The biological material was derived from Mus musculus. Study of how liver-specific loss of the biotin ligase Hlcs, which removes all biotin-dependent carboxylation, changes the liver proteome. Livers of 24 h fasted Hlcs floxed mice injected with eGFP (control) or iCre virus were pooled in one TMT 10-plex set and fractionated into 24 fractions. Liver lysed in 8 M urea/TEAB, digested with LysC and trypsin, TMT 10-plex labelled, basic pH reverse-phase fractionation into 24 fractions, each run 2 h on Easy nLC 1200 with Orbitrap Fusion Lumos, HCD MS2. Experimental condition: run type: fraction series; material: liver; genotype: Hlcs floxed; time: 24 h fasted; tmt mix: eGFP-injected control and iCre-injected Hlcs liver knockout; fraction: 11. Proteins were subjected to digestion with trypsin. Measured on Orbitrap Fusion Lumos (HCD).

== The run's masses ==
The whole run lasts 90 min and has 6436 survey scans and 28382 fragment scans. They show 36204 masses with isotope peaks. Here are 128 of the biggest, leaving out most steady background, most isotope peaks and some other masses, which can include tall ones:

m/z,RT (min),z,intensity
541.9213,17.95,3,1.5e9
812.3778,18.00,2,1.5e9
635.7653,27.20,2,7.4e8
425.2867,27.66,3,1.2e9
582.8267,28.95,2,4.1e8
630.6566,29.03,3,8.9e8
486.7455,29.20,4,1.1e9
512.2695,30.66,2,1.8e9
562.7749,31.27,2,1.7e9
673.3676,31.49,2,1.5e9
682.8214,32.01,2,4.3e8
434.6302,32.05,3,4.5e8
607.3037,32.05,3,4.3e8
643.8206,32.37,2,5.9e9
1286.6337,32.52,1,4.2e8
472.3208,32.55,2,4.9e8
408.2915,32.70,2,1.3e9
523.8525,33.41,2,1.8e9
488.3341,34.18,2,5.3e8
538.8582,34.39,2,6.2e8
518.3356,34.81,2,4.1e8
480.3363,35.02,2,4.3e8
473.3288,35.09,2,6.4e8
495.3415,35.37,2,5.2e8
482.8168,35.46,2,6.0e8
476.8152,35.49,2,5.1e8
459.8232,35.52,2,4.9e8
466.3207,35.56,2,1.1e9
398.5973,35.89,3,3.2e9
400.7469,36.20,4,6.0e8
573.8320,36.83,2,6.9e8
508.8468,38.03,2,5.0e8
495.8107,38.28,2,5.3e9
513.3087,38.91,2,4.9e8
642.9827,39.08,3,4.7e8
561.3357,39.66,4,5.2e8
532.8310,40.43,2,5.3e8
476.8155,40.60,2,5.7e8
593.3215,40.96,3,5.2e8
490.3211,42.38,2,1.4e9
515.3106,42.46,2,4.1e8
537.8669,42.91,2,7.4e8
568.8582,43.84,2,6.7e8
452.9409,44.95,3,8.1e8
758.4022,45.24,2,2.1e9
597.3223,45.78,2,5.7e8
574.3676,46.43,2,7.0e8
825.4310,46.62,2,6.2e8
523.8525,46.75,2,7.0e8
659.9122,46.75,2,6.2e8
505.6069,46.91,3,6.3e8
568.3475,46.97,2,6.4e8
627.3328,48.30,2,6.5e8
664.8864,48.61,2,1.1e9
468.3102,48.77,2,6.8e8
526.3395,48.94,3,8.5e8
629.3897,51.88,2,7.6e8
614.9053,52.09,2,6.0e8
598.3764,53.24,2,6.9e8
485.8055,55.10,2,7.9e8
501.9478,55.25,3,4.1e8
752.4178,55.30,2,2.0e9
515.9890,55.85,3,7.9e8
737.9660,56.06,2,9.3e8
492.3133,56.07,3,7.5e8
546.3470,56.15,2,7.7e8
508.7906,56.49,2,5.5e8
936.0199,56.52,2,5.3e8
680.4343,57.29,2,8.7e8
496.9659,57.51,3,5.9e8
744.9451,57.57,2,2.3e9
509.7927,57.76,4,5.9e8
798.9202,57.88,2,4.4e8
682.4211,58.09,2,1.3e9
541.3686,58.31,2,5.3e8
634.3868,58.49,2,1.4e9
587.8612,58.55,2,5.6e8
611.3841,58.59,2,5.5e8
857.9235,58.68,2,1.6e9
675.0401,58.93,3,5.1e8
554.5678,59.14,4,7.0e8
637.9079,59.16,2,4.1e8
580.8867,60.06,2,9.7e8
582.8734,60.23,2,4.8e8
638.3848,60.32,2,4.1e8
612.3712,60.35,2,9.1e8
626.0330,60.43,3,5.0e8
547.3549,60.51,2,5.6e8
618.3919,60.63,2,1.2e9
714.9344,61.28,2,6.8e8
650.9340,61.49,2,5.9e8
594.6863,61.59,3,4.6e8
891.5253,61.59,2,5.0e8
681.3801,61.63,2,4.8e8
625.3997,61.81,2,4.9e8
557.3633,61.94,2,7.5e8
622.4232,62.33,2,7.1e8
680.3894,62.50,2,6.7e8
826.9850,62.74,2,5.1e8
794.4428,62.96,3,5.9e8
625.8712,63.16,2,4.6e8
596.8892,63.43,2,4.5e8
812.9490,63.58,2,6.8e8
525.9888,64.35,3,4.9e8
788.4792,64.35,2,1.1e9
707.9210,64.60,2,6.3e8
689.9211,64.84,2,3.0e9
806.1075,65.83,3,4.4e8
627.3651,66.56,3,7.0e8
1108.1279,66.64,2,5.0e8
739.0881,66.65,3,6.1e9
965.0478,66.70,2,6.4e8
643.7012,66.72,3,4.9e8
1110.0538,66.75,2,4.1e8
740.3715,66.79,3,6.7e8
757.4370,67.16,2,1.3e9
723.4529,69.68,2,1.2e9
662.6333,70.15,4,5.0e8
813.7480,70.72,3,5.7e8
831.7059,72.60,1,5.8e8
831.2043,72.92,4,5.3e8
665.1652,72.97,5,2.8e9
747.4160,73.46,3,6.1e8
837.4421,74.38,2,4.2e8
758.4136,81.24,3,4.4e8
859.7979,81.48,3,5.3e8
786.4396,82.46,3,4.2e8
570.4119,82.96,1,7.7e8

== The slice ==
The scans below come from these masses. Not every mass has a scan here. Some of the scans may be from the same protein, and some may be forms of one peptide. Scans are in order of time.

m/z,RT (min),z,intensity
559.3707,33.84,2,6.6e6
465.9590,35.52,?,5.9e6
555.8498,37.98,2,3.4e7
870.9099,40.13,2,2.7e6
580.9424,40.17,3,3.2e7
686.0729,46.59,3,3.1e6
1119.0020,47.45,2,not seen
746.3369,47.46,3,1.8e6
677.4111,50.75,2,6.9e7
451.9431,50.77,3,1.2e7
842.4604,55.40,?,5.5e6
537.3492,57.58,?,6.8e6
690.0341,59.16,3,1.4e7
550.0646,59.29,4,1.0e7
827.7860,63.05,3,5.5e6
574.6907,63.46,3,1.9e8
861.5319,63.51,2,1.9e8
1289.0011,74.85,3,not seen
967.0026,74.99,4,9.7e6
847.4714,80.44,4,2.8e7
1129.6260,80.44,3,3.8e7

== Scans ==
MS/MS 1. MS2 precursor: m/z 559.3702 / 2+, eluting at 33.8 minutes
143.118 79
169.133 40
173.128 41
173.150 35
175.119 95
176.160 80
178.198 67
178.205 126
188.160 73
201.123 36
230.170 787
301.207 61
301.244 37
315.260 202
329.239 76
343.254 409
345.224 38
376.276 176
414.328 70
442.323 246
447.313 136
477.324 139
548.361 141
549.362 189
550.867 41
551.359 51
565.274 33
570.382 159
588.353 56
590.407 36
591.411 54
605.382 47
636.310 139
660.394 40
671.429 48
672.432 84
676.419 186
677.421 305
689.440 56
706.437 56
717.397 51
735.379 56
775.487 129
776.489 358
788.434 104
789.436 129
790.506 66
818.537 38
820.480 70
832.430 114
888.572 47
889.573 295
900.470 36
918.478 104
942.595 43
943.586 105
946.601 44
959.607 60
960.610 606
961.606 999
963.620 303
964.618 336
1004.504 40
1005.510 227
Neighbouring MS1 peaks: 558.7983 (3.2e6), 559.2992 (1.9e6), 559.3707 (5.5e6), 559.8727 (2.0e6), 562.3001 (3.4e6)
Best hit: [TMT6plex]-VIAGTAK[TMT6plex] - 95%
From: Mitochondrial inner membrane m-AAA protease component paraplegin (Spg7, Q3ULF4)
Assigned peaks:
* 230.170 = intact tag
* 301.244 = a1
* 329.239 = b1
* 376.276 = y1
* 414.328 = a2
* 442.323 = b2
* 447.313 = y2
* 548.361 = y3
* 570.382 = b4
* 588.353 = y4-17
* 605.382 = y4
* 671.429 = b5
* 676.419 = y5

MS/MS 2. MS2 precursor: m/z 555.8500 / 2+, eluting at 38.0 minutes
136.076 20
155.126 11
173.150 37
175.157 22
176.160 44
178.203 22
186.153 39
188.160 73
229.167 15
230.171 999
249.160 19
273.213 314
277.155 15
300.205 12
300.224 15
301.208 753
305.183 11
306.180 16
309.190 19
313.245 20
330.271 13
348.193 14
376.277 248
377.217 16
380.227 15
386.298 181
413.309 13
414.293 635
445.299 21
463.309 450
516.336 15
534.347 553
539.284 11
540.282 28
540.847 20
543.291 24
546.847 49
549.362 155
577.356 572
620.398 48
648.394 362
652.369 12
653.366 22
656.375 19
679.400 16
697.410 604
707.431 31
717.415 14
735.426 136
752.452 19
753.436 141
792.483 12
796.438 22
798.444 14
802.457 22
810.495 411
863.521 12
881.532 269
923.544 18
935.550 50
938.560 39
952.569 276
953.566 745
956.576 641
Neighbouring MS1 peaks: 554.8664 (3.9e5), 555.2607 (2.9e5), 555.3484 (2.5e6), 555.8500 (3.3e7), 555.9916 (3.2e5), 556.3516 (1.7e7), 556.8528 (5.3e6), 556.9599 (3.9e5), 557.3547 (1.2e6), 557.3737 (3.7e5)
Best hit: no peptide assigned

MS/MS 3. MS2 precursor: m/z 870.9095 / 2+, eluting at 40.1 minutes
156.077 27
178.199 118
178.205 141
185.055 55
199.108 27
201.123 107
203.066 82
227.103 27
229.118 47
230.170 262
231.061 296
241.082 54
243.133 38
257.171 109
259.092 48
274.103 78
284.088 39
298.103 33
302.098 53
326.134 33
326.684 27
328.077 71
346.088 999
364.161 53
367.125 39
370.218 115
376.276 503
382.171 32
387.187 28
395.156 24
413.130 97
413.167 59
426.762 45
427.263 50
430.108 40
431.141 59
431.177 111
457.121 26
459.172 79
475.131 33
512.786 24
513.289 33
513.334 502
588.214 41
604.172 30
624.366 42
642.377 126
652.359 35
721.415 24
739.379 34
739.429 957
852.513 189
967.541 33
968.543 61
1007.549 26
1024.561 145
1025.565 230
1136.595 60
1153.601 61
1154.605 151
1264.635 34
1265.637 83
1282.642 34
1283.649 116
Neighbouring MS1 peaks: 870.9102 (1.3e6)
Best hit: DDDIEEGDLPEHK[TMT6plex] - 99%
From: LRP chaperone MESD (Mesd, Q9ERE7)
Assigned peaks:
* 199.108 = PE-28 internal
* 201.123 = DI-28 internal
* 203.066 = a2
* 227.103 = PE internal
* 229.118 = DI internal
* 230.170 = intact tag
* 231.061 = b2
* 241.082 = EE-18 internal
* 243.133 = IE internal
* 259.092 = EE internal
* 284.088 = EGD-18 internal
* 302.098 = EGD internal
* 328.077 = b3-18
* 346.088 = b3
* 364.161 = PEH internal
* 376.276 = y1
* 431.141 = EEGD internal
* 431.177 = a4
* 459.172 = b4
* 512.786 = y7^2+
* 513.334 = y2
* 588.214 = b5
* 624.366 = y3-18
* 642.377 = y3
* 721.415 = y4-18
* 739.429 = y4
* 852.513 = y5
* 967.541 = y6
* 1024.561 = y7
* 1153.601 = y8
* 1264.635 = y9-18
* 1282.642 = y9

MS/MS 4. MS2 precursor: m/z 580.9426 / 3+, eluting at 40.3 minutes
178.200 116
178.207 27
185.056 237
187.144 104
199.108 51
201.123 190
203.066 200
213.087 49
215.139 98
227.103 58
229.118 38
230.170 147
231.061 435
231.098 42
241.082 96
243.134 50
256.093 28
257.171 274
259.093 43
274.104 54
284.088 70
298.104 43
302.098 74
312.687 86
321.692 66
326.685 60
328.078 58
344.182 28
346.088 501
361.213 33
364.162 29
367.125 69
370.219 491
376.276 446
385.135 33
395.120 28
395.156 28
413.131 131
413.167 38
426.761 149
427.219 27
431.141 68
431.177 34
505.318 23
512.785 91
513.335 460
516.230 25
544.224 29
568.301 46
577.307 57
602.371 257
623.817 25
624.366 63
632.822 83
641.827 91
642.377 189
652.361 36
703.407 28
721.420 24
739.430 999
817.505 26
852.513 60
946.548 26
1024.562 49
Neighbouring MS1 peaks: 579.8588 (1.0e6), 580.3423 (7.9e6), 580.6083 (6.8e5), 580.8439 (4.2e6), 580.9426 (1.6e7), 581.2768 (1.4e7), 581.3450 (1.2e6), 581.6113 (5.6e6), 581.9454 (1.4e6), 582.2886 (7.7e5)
Same neutral mass as scan 3, in a different charge state and at about the same time. The peaks in common include scan 3's b3, y1, y2, y3, y4, y5, y7 and y7^2+.
Best hit: DDDIEEGDLPEHK[TMT6plex] - 99%
From: LRP chaperone MESD (Mesd, Q9ERE7)
Assigned peaks:
* 199.108 = PE-28 internal
* 201.123 = DI-28 internal
* 203.066 = a2
* 215.139 = IE-28 internal
* 227.103 = PE internal
* 229.118 = DI internal
* 230.170 = intact tag
* 231.061 = b2
* 231.098 = EE-28 internal
* 241.082 = EE-18 internal
* 243.134 = IE internal
* 257.171 = y2^2+
* 259.093 = EE internal
* 284.088 = EGD-18 internal
* 302.098 = EGD internal
* 312.687 = y3-18^2+
* 321.692 = y3^2+
* 328.078 = b3-18
* 346.088 = b3
* 361.213 = y4-18^2+
* 364.162 = PEH internal
* 370.219 = y4^2+
* 376.276 = y1
* 426.761 = y5^2+
* 431.141 = EEGD internal
* 512.785 = y7^2+
* 513.335 = y2
* 568.301 = y8-18^2+
* 577.307 = y8^2+
* 624.366 = y3-18
* 632.822 = y9-18^2+
* 641.827 = y9^2+
* 642.377 = y3
* 721.420 = y4-18
* 739.430 = y4
* 852.513 = y5
* 1024.562 = y7

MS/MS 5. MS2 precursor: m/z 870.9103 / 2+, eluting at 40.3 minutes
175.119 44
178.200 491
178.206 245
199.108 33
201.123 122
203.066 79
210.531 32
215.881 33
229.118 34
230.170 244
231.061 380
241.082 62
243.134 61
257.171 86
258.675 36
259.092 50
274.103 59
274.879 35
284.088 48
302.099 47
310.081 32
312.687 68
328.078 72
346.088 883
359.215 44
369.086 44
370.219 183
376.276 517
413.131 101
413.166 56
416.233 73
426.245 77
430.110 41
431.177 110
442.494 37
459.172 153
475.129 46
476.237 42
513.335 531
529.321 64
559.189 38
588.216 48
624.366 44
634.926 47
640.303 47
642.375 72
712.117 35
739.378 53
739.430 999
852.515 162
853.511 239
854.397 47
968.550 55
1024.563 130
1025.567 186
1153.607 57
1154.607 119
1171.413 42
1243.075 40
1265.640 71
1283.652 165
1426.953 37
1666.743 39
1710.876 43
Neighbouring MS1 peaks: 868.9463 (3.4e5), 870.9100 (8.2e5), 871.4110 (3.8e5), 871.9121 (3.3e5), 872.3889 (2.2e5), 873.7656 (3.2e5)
Same neutral mass as scan 4, in a different charge state and at about the same time. The peaks in common include that scan's b2, b3, y1, y2, y3, y4, y5 and y7.
Best hit: DDDIEEGDLPEHK[TMT6plex] - 99%
From: LRP chaperone MESD (Mesd, Q9ERE7)
Assigned peaks:
* 201.123 = DI-28 internal
* 203.066 = a2
* 229.118 = DI internal
* 230.170 = intact tag
* 231.061 = b2
* 241.082 = EE-18 internal
* 243.134 = IE internal
* 259.092 = EE internal
* 284.088 = EGD-18 internal
* 302.099 = EGD internal
* 328.078 = b3-18
* 346.088 = b3
* 376.276 = y1
* 431.177 = a4
* 459.172 = b4
* 513.335 = y2
* 588.216 = b5
* 624.366 = y3-18
* 642.375 = y3
* 739.430 = y4
* 852.515 = y5
* 1024.563 = y7
* 1153.607 = y8

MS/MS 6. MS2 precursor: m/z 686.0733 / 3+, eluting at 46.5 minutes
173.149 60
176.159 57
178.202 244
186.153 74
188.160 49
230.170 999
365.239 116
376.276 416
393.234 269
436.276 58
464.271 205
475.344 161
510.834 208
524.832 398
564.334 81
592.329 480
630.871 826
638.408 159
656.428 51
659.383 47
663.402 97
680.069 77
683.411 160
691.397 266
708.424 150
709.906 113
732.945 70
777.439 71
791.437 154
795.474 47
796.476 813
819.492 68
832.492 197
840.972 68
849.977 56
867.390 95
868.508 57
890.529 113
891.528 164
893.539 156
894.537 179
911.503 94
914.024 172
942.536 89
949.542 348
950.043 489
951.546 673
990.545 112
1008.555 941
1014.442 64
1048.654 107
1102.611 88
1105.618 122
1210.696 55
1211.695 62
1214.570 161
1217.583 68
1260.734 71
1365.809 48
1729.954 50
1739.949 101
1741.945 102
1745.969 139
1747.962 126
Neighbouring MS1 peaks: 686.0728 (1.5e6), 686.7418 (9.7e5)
Best hit: [TMT6plex]-YAQVK[TMT6plex]PDGTYVK[TMT6plex] - 99%
From: Peroxisomal acyl-coenzyme A oxidase 1 (Acox1, Q9R0H0)
Assigned peaks:
* 230.170 = intact tag
* 365.239 = a1
* 376.276 = y1
* 393.234 = b1
* 436.276 = a2
* 464.271 = b2
* 475.344 = y2
* 524.832 = b5^2+
* 564.334 = a3
* 592.329 = b3
* 630.871 = b7^2+
* 638.408 = y3
* 656.428 = AQVK[TMT6plex] internal
* 659.383 = b8^2+
* 663.402 = a4
* 680.069 = parent-18^3+
* 683.411 = y8^2+
* 691.397 = b4
* 709.906 = b9^2+
* 732.945 = y9^2+
* 791.437 = b10^2+
* 796.476 = y5
* 832.492 = y11^2+
* 840.972 = b11^2+
* 911.503 = y6
* 990.545 = y7-18
* 1008.555 = y7
* 1048.654 = b5
* 1260.734 = b7
* 1365.809 = y8

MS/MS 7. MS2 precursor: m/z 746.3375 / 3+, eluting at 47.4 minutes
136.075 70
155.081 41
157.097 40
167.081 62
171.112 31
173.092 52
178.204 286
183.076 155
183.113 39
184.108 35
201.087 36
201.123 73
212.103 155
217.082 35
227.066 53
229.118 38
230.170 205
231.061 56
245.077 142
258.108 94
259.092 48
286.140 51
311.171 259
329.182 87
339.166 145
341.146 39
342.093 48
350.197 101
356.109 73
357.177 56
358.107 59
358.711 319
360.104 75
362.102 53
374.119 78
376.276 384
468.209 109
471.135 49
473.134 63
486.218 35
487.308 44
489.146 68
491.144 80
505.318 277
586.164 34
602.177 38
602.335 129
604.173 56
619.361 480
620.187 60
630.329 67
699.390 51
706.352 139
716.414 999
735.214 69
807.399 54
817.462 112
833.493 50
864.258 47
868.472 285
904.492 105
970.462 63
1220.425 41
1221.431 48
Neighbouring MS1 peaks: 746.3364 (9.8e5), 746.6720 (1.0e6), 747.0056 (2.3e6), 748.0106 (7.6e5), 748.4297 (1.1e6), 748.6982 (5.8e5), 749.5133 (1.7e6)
Best hit: EAGVEMDDEEDLSTPNEK[TMT6plex] - 99%
From: Aspartate--tRNA ligase, cytoplasmic (Dars1, Q922B2)
Assigned peaks:
* 157.097 = GV internal
* 173.092 = a2
* 183.076 = b2-18
* 183.113 = LS-18 internal
* 184.108 = PN-28 internal
* 201.087 = b2
* 201.123 = LS internal
* 212.103 = PN internal
* 217.082 = DE-28 internal
* 227.066 = DE-18 internal
* 229.118 = VE internal
* 230.170 = intact tag
* 231.061 = DD internal
* 245.077 = DE internal
* 258.108 = b3
* 259.092 = EE internal
* 286.140 = GVE internal
* 329.182 = a4
* 339.166 = b4-18
* 341.146 = PNE internal
* 342.093 = DDE-18 internal
* 350.197 = y4-17^2+
* 356.109 = DEE-18 internal
* 357.177 = b4
* 358.711 = y4^2+
* 360.104 = DDE internal
* 362.102 = MDD internal
* 374.119 = DEE internal
* 376.276 = y1
* 468.209 = b5-18
* 486.218 = b5
* 487.308 = y2-18
* 489.146 = DDEE internal
* 491.144 = EMDD internal
* 505.318 = y2
* 602.335 = y3-17
* 619.361 = y3
* 699.390 = y4-17
* 716.414 = y4
* 817.462 = y5
* 904.492 = y6
* 1220.425 = b11
* 1221.431 = b11 M+1

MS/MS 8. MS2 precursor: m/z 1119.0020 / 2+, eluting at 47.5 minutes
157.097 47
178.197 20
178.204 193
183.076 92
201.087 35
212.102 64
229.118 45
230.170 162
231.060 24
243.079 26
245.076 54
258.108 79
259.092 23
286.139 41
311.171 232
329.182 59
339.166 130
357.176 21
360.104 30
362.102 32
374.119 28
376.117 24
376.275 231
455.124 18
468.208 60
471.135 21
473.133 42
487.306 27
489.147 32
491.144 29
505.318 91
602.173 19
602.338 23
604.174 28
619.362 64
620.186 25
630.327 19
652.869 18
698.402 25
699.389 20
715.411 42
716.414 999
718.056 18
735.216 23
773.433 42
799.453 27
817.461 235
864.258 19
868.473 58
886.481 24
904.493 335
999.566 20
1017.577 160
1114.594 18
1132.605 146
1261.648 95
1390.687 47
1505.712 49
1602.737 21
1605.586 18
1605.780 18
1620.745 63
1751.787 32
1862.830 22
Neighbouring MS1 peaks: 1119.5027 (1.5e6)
The same neutral mass as scan 7, at another charge and at about the same time. Recurring here: that scan's b3, b4, y1, y2, y3, y4, y5 and y6.
Best hit: EAGVEMDDEEDLSTPNEK[TMT6plex] - 99%
From: Aspartate--tRNA ligase, cytoplasmic (Dars1, Q922B2)
Assigned peaks:
* 157.097 = GV internal
* 183.076 = b2-18
* 201.087 = b2
* 212.102 = PN internal
* 229.118 = VE internal
* 230.170 = intact tag
* 231.060 = DD internal
* 245.076 = DE internal
* 258.108 = b3
* 259.092 = EE internal
* 286.139 = GVE internal
* 329.182 = a4
* 339.166 = b4-18
* 357.176 = b4
* 360.104 = DDE internal
* 362.102 = MDD internal
* 374.119 = DEE internal
* 376.117 = EMD internal
* 376.275 = y1
* 468.208 = b5-18
* 487.306 = y2-18
* 489.147 = DDEE internal
* 491.144 = EMDD internal
* 505.318 = y2
* 602.338 = y3-17
* 619.362 = y3
* 698.402 = y4-18
* 699.389 = y4-17
* 716.414 = y4
* 799.453 = y5-18
* 817.461 = y5
* 886.481 = y6-18
* 904.493 = y6
* 999.566 = y7-18
* 1017.577 = y7
* 1114.594 = y8-18
* 1132.605 = y8
* 1261.648 = y9
* 1390.687 = y10
* 1505.712 = y11
* 1602.737 = y12-18
* 1620.745 = y12
* 1751.787 = y13
* 1862.830 = y14-18

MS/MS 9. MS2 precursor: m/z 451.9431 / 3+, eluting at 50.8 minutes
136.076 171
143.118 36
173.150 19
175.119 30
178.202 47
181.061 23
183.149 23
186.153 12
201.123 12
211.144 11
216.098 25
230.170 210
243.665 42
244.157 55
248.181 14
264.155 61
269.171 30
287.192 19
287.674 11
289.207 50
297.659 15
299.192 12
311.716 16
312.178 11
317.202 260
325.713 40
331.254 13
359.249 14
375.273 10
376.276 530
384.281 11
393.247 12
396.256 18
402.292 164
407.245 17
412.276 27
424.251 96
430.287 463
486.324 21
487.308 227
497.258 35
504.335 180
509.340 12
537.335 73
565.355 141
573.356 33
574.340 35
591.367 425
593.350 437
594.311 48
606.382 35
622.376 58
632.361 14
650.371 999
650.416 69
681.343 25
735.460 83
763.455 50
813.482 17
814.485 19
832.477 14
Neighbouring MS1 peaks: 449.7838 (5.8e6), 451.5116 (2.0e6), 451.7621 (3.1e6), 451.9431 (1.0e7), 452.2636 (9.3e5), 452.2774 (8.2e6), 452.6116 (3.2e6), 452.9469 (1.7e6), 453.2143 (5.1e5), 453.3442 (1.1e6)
Best hit: [TMT6plex]-SLYGISQK[TMT6plex] - 99%
From: Peroxisomal acyl-coenzyme A oxidase 1 (Acox1, Q9R0H0)
Assigned peaks:
* 136.076 = imm Y
* 201.123 = IS internal
* 216.098 = SQ internal
* 230.170 = intact tag
* 244.157 = y2-17^2+
* 287.674 = y3-17^2+
* 289.207 = a1
* 317.202 = b1
* 359.249 = y1-17
* 376.276 = y1
* 402.292 = a2
* 412.276 = b2-18
* 430.287 = b2
* 486.324 = y2-18
* 487.308 = y2-17
* 504.335 = y2
* 565.355 = a3
* 573.356 = y3-18
* 574.340 = y3-17
* 591.367 = y3
* 593.350 = b3
* 622.376 = a4
* 632.361 = b4-18
* 650.371 = b4
* 735.460 = a5
* 763.455 = b5
* 832.477 = b6-18

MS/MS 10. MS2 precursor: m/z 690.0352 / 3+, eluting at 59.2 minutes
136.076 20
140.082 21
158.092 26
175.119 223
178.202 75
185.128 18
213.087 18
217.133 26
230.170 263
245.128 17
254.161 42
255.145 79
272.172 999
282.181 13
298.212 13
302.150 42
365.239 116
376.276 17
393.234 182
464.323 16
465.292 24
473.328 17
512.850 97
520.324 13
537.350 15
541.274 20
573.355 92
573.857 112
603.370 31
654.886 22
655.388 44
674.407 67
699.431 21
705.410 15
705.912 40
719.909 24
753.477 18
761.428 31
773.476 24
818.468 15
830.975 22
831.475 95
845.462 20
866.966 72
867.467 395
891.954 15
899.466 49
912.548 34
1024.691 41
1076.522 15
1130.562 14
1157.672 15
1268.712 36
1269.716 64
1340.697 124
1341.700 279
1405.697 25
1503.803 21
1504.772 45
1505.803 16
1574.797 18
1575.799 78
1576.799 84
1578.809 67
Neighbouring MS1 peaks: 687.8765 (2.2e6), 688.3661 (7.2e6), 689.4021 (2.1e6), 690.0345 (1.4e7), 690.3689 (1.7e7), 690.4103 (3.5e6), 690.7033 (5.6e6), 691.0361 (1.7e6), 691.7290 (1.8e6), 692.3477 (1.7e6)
Best hit: [TMT6plex]-YPLAVRPFYTM[Oxidation]PDPR - 90%
From: Aspartate--tRNA ligase, cytoplasmic (Dars1, Q922B2)
Assigned peaks:
* 136.076 = imm Y
* 158.092 = y1-17
* 175.119 = y1
* 185.128 = LA internal
* 213.087 = PD internal
* 217.133 = PF-28 internal
* 230.170 = intact tag
* 245.128 = PF internal
* 254.161 = y2-18
* 255.145 = y2-17
* 272.172 = y2
* 282.181 = PLA internal
* 365.239 = a1
* 393.234 = b1
* 465.292 = b6^2+
* 537.350 = PLAVR internal
* 603.370 = b3
* 674.407 = b4
* 773.476 = b5
* 912.548 = b6-17
* 1578.809 = y13

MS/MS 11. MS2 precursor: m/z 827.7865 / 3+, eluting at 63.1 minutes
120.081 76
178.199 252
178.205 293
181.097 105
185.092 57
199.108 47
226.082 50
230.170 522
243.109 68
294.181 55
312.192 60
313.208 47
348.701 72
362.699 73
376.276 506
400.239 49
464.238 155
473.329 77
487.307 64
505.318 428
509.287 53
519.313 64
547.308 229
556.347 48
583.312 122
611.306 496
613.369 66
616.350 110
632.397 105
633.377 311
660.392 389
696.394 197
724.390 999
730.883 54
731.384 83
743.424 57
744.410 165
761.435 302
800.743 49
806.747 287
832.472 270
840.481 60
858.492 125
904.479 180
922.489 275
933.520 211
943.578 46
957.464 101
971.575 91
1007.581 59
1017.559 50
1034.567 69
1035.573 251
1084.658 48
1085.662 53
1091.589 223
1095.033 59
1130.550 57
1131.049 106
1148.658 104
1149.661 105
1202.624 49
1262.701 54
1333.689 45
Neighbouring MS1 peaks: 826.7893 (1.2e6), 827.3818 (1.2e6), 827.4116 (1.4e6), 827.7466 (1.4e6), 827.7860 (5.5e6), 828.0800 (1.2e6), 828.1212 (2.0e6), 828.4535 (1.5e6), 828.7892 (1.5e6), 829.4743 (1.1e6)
Best hit: [TMT6plex]-SM[Oxidation]FIPTLLNQGTTAQQEK[TMT6plex] - 99%
From: Peroxisomal acyl-coenzyme A oxidase 1 (Acox1, Q9R0H0)
Assigned peaks:
* 120.081 = imm F
* 181.097 = PT-18 internal
* 199.108 = PT internal
* 230.170 = intact tag
* 243.109 = NQ internal
* 294.181 = IPT-18 internal
* 312.192 = IPT internal
* 376.276 = y1
* 400.239 = b2-64
* 464.238 = b2
* 487.307 = y2-18
* 505.318 = y2
* 547.308 = b3-64
* 583.312 = a3
* 611.306 = b3
* 616.350 = y3-17
* 633.377 = y3
* 660.392 = b4-64
* 696.394 = a4
* 724.390 = b4
* 743.424 = y4-18
* 744.410 = y4-17
* 761.435 = y4
* 832.472 = y5
* 858.492 = b6-64
* 904.479 = b6-18
* 922.489 = b6
* 933.520 = y6
* 971.575 = b7-64
* 1007.581 = a7
* 1017.559 = b7-18
* 1034.567 = y7
* 1035.573 = b7
* 1084.658 = b8-64
* 1085.662 = b8-64 M+1
* 1091.589 = y8
* 1148.658 = b8
* 1149.661 = b8 M+1
* 1202.624 = y9-17
* 1262.701 = b9
* 1333.689 = y10

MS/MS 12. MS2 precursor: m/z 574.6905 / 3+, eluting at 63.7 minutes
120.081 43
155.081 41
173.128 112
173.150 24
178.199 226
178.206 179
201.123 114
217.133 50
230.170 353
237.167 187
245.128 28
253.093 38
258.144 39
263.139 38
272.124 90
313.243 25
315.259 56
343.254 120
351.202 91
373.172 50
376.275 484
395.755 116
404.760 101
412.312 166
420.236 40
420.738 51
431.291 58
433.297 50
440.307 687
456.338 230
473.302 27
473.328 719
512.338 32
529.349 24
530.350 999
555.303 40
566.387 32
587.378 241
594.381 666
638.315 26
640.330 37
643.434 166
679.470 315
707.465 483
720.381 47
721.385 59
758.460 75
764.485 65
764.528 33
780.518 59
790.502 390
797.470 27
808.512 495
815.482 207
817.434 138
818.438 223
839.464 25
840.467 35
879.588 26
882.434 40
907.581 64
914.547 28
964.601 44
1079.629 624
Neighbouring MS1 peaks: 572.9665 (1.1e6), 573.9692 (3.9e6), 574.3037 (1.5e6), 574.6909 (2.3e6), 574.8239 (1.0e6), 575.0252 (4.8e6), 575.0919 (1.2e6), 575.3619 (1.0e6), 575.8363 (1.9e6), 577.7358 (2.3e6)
Best hit: [TMT6plex]-PLPGITVGDIGPK[TMT6plex] - 98%
From: Peroxisomal acyl-coenzyme A oxidase 1 (Acox1, Q9R0H0) (or a close relative)
Assigned peaks:
* 155.081 = PG internal
* 173.128 = TV-28 internal
* 201.123 = TV internal
* 230.170 = intact tag
* 237.167 = y2^2+
* 258.144 = TVG internal
* 272.124 = VGD internal
* 373.172 = TVGD internal
* 376.275 = y1
* 412.312 = a2
* 440.307 = b2
* 473.328 = y2
* 512.338 = y3-18
* 530.350 = y3
* 566.387 = a4
* 594.381 = b4
* 643.434 = y4
* 679.470 = a5
* 707.465 = b5
* 758.460 = y5
* 780.518 = a6
* 790.502 = b6-18
* 797.470 = y6-18
* 808.512 = b6
* 815.482 = y6
* 879.588 = a7
* 907.581 = b7
* 914.547 = y7
* 964.601 = b8
* 1079.629 = b9

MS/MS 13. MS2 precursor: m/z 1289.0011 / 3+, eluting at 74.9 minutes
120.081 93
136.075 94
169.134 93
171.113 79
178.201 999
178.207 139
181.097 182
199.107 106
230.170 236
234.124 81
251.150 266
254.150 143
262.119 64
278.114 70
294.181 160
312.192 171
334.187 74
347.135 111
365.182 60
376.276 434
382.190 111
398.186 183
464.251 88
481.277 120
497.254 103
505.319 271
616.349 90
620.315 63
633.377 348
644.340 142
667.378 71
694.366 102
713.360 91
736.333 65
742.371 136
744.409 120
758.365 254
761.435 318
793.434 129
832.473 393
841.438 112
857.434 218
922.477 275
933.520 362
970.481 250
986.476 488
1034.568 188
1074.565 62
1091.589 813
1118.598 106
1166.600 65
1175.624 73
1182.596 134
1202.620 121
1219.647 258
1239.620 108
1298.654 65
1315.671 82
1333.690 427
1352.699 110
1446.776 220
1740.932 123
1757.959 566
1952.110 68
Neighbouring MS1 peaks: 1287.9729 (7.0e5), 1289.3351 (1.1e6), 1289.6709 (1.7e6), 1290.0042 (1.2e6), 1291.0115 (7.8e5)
Relative to scan 11, this peptide measures about 1383.64 Da heavier. The peaks in common include scan 11's y2, y3, y4, y5, y6, y7, y8 and y10.
Best hit: LHM[Oxidation]VNFVEPVGLNYSMFIPTLLNQGTTAQQEK[TMT6plex] - 99%
From: Peroxisomal acyl-coenzyme A oxidase 1 (Acox1, Q9R0H0)
Assigned peaks:
* 120.081 = imm F
* 136.075 = imm Y
* 171.113 = GL internal
* 181.097 = PT-18 internal
* 199.107 = PT internal
* 230.170 = intact tag
* 234.124 = NF-28 internal
* 251.150 = b2
* 254.150 = PVG internal
* 262.119 = NF internal
* 278.114 = NY internal
* 294.181 = IPT-18 internal
* 312.192 = IPT internal
* 334.187 = b3-64
* 376.276 = y1
* 398.186 = b3
* 481.277 = PVGLN internal
* 497.254 = b4
* 505.319 = y2
* 616.349 = y3-17
* 620.315 = b11^2+
* 633.377 = y3
* 644.340 = PVGLNY internal
* 667.378 = PTLLNQ internal
* 694.366 = b6-64
* 744.409 = y4-17
* 758.365 = b6
* 761.435 = y4
* 793.434 = b7-64
* 832.473 = y5
* 857.434 = b7
* 922.477 = b8-64
* 933.520 = y6
* 986.476 = b8
* 1034.568 = y7
* 1074.565 = y8-17
* 1091.589 = y8
* 1118.598 = y18^2+
* 1175.624 = b11-64
* 1182.596 = b10
* 1202.620 = y9-17
* 1219.647 = y9
* 1239.620 = b11
* 1315.671 = y10-18
* 1333.690 = y10
* 1352.699 = b12
* 1446.776 = y11
* 1740.932 = y14-17
* 1757.959 = y14

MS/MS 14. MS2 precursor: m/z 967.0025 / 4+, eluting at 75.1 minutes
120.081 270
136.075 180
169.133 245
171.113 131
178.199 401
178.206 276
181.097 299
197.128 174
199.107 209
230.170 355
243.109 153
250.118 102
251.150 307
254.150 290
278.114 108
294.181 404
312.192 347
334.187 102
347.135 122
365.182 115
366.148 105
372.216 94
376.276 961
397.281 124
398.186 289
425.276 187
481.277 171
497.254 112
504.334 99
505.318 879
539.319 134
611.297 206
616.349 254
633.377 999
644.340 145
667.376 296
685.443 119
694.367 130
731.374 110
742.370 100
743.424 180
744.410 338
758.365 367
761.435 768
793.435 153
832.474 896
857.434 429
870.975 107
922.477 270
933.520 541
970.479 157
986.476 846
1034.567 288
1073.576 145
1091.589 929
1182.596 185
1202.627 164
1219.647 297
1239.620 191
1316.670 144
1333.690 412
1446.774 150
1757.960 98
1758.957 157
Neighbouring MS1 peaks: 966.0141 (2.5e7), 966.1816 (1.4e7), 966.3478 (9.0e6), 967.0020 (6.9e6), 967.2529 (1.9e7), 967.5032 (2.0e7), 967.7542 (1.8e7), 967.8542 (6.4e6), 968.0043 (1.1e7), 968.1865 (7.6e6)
Same neutral mass as scan 13, in a different charge state and at about the same time. The peaks in common include scan 13's y5, y6, y7, y8, y9, y10, y11 and y14.
Best hit: LHM[Oxidation]VNFVEPVGLNYSMFIPTLLNQGTTAQQEK[TMT6plex] - 98%
From: Peroxisomal acyl-coenzyme A oxidase 1 (Acox1, Q9R0H0)
Assigned peaks:
* 120.081 = imm F
* 136.075 = imm Y
* 169.133 = PV-28 internal
* 171.113 = GL internal
* 181.097 = PT-18 internal
* 197.128 = PV internal
* 199.107 = PT internal
* 230.170 = intact tag
* 243.109 = NQ internal
* 250.118 = NY-28 internal
* 251.150 = b2
* 254.150 = PVG internal
* 278.114 = NY internal
* 294.181 = IPT-18 internal
* 312.192 = IPT internal
* 334.187 = b3-64
* 366.148 = SMF internal
* 372.216 = y4-18^2+
* 376.276 = y1
* 398.186 = b3
* 425.276 = IPTL internal
* 481.277 = PVGLN internal
* 497.254 = b4
* 505.318 = y2
* 539.319 = PTLLN internal
* 611.297 = b5
* 616.349 = y3-17
* 633.377 = y3
* 644.340 = PVGLNY internal
* 667.376 = PTLLNQ internal
* 694.367 = b6-64
* 743.424 = y4-18
* 744.410 = y4-17
* 758.365 = b6
* 761.435 = y4
* 793.435 = b7-64
* 832.474 = y5
* 857.434 = b7
* 870.975 = y14-17^2+
* 922.477 = b8-64
* 933.520 = y6
* 986.476 = b8
* 1034.567 = y7
* 1073.576 = y8-18
* 1091.589 = y8
* 1182.596 = b10
* 1202.627 = y9-17
* 1219.647 = y9
* 1239.620 = b11
* 1316.670 = y10-17
* 1333.690 = y10
* 1446.774 = y11
* 1757.960 = y14
* 1758.957 = y14 M+1

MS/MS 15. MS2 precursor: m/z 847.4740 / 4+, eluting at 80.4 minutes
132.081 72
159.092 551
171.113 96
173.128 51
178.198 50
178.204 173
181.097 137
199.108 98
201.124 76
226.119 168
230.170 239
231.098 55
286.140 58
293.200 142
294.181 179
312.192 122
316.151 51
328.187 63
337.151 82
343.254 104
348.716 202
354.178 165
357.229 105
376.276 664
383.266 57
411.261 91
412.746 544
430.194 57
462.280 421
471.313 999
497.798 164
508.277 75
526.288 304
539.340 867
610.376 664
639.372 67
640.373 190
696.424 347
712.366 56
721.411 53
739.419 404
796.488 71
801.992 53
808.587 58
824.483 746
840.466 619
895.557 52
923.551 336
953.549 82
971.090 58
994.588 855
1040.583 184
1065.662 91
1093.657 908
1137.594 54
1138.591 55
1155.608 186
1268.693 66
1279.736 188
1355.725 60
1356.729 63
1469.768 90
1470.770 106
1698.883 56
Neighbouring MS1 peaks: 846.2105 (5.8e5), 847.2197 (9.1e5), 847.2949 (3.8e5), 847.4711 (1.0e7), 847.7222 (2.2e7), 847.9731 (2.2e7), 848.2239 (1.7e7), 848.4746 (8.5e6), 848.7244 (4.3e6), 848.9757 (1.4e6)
Best hit: [TMT6plex]-IQPQQVAVWPTLVDINSLDSLTEAYK[TMT6plex] - 99%
From: Peroxisomal acyl-coenzyme A oxidase 1 (Acox1, Q9R0H0)
Assigned peaks:
* 159.092 = imm W
* 171.113 = VA internal
* 173.128 = SL-28 internal
* 181.097 = PT-18 internal
* 199.108 = PT internal
* 201.124 = SL internal
* 226.119 = QP internal
* 230.170 = intact tag
* 231.098 = TE internal
* 294.181 = PTL-18 internal
* 312.192 = PTL internal
* 316.151 = SLD internal
* 328.187 = LVD internal
* 343.254 = b1
* 354.178 = QPQ internal
* 376.276 = y1
* 411.261 = PTLV internal
* 430.194 = DINS internal
* 471.313 = b2
* 526.288 = PTLVD internal
* 539.340 = y2
* 610.376 = y3
* 639.372 = PTLVDI internal
* 696.424 = b4
* 721.411 = y4-18
* 739.419 = y4
* 796.488 = a5
* 824.483 = b5
* 840.466 = y5
* 895.557 = a6
* 923.551 = b6
* 953.549 = y6
* 994.588 = b7
* 1040.583 = y7
* 1065.662 = a8
* 1093.657 = b8
* 1137.594 = y8-18
* 1138.591 = y8-17
* 1155.608 = y8
* 1268.693 = y9
* 1279.736 = b9
* 1355.725 = y10
* 1356.729 = y10 M+1
* 1469.768 = y11
* 1470.770 = y11 M+1

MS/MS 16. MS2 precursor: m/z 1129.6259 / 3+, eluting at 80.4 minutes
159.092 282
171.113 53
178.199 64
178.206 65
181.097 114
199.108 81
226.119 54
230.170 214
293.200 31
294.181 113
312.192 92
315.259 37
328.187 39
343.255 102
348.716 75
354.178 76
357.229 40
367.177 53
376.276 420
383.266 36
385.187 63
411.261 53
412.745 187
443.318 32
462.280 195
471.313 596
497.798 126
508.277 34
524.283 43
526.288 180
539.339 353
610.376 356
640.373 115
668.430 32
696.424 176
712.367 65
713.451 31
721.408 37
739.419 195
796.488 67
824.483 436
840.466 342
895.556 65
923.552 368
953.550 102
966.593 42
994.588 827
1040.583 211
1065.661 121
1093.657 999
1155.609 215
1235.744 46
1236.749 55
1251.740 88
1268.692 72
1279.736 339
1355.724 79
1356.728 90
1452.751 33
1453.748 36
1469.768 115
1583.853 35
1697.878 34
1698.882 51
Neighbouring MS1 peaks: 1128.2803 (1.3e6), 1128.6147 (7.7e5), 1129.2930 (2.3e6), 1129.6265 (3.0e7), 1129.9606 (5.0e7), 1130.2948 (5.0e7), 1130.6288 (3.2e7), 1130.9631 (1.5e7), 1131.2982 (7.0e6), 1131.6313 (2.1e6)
Same neutral mass as scan 15, in a different charge state and at about the same time. The peaks in common include that scan's y4, y5, y6, y7, y8, y9, y10 and y11.
Best hit: [TMT6plex]-IQPQQVAVWPTLVDINSLDSLTEAYK[TMT6plex] - 99%
From: Peroxisomal acyl-coenzyme A oxidase 1 (Acox1, Q9R0H0)
Assigned peaks:
* 159.092 = imm W
* 171.113 = VA internal
* 181.097 = PT-18 internal
* 199.108 = PT internal
* 226.119 = QP internal
* 230.170 = intact tag
* 294.181 = PTL-18 internal
* 312.192 = PTL internal
* 315.259 = a1
* 328.187 = LVD internal
* 343.255 = b1
* 354.178 = QPQ internal
* 367.177 = WPT-18 internal
* 376.276 = y1
* 385.187 = WPT internal
* 411.261 = PTLV internal
* 443.318 = a2
* 471.313 = b2
* 524.283 = PQQVA internal
* 526.288 = PTLVD internal
* 539.339 = y2
* 610.376 = y3
* 668.430 = a4
* 696.424 = b4
* 721.408 = y4-18
* 739.419 = y4
* 796.488 = a5
* 824.483 = b5
* 840.466 = y5
* 895.556 = a6
* 923.552 = b6
* 953.550 = y6
* 966.593 = a7
* 994.588 = b7
* 1040.583 = y7
* 1065.661 = a8
* 1093.657 = b8
* 1155.609 = y8
* 1251.740 = a9
* 1268.692 = y9
* 1279.736 = b9
* 1355.724 = y10
* 1356.728 = y10 M+1
* 1452.751 = y11-17
* 1453.748 = y11-17 M+1
* 1469.768 = y11
* 1697.878 = y13
* 1698.882 = y13 M+1

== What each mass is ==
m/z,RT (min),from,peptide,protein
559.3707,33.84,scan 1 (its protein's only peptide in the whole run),[TMT6plex]-VIAGTAK[TMT6plex],Spg7 (rests on one peptide)
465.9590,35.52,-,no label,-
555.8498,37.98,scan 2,no label,-
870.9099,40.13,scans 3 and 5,DDDIEEGDLPEHK[TMT6plex],Mesd
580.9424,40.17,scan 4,DDDIEEGDLPEHK[TMT6plex],Mesd
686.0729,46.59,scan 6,[TMT6plex]-YAQVK[TMT6plex]PDGTYVK[TMT6plex],Acox1
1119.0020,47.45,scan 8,EAGVEMDDEEDLSTPNEK[TMT6plex],Dars1
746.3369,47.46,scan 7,EAGVEMDDEEDLSTPNEK[TMT6plex],Dars1
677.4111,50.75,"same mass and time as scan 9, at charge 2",[TMT6plex]-SLYGISQK[TMT6plex],Acox1
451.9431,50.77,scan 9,[TMT6plex]-SLYGISQK[TMT6plex],Acox1
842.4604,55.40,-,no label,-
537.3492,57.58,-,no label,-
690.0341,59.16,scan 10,[TMT6plex]-YPLAVRPFYTM[Oxidation]PDPR,Dars1
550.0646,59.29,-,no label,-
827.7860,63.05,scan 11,[TMT6plex]-SM[Oxidation]FIPTLLNQGTTAQQEK[TMT6plex],Acox1
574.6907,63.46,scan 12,[TMT6plex]-PLPGITVGDIGPK[TMT6plex],Acox1 (or a close relative)
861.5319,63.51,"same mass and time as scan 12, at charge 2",[TMT6plex]-PLPGITVGDIGPK[TMT6plex],Acox1 (or a close relative)
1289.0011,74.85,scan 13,LHM[Oxidation]VNFVEPVGLNYSMFIPTLLNQGTTAQQEK[TMT6plex],Acox1
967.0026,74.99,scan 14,LHM[Oxidation]VNFVEPVGLNYSMFIPTLLNQGTTAQQEK[TMT6plex],Acox1
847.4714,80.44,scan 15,[TMT6plex]-IQPQQVAVWPTLVDINSLDSLTEAYK[TMT6plex],Acox1
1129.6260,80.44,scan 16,[TMT6plex]-IQPQQVAVWPTLVDINSLDSLTEAYK[TMT6plex],Acox1

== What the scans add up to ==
- Scans 6, 9, 11, 12, 13, 14, 15 and 16: 6 peptides of Peroxisomal acyl-coenzyme A oxidase 1 (Acox1, Q9R0H0). These scans cover residues 91-122, 217-229, 256-267, 463-488 and 563-570 of its 661 residues. 1 of the peptides could also come from a close relative.
- Scans 7, 8 and 10: 2 peptides of Aspartate--tRNA ligase, cytoplasmic (Dars1, Q922B2). These scans cover residues 357-374 and 394-408 of its 501 residues.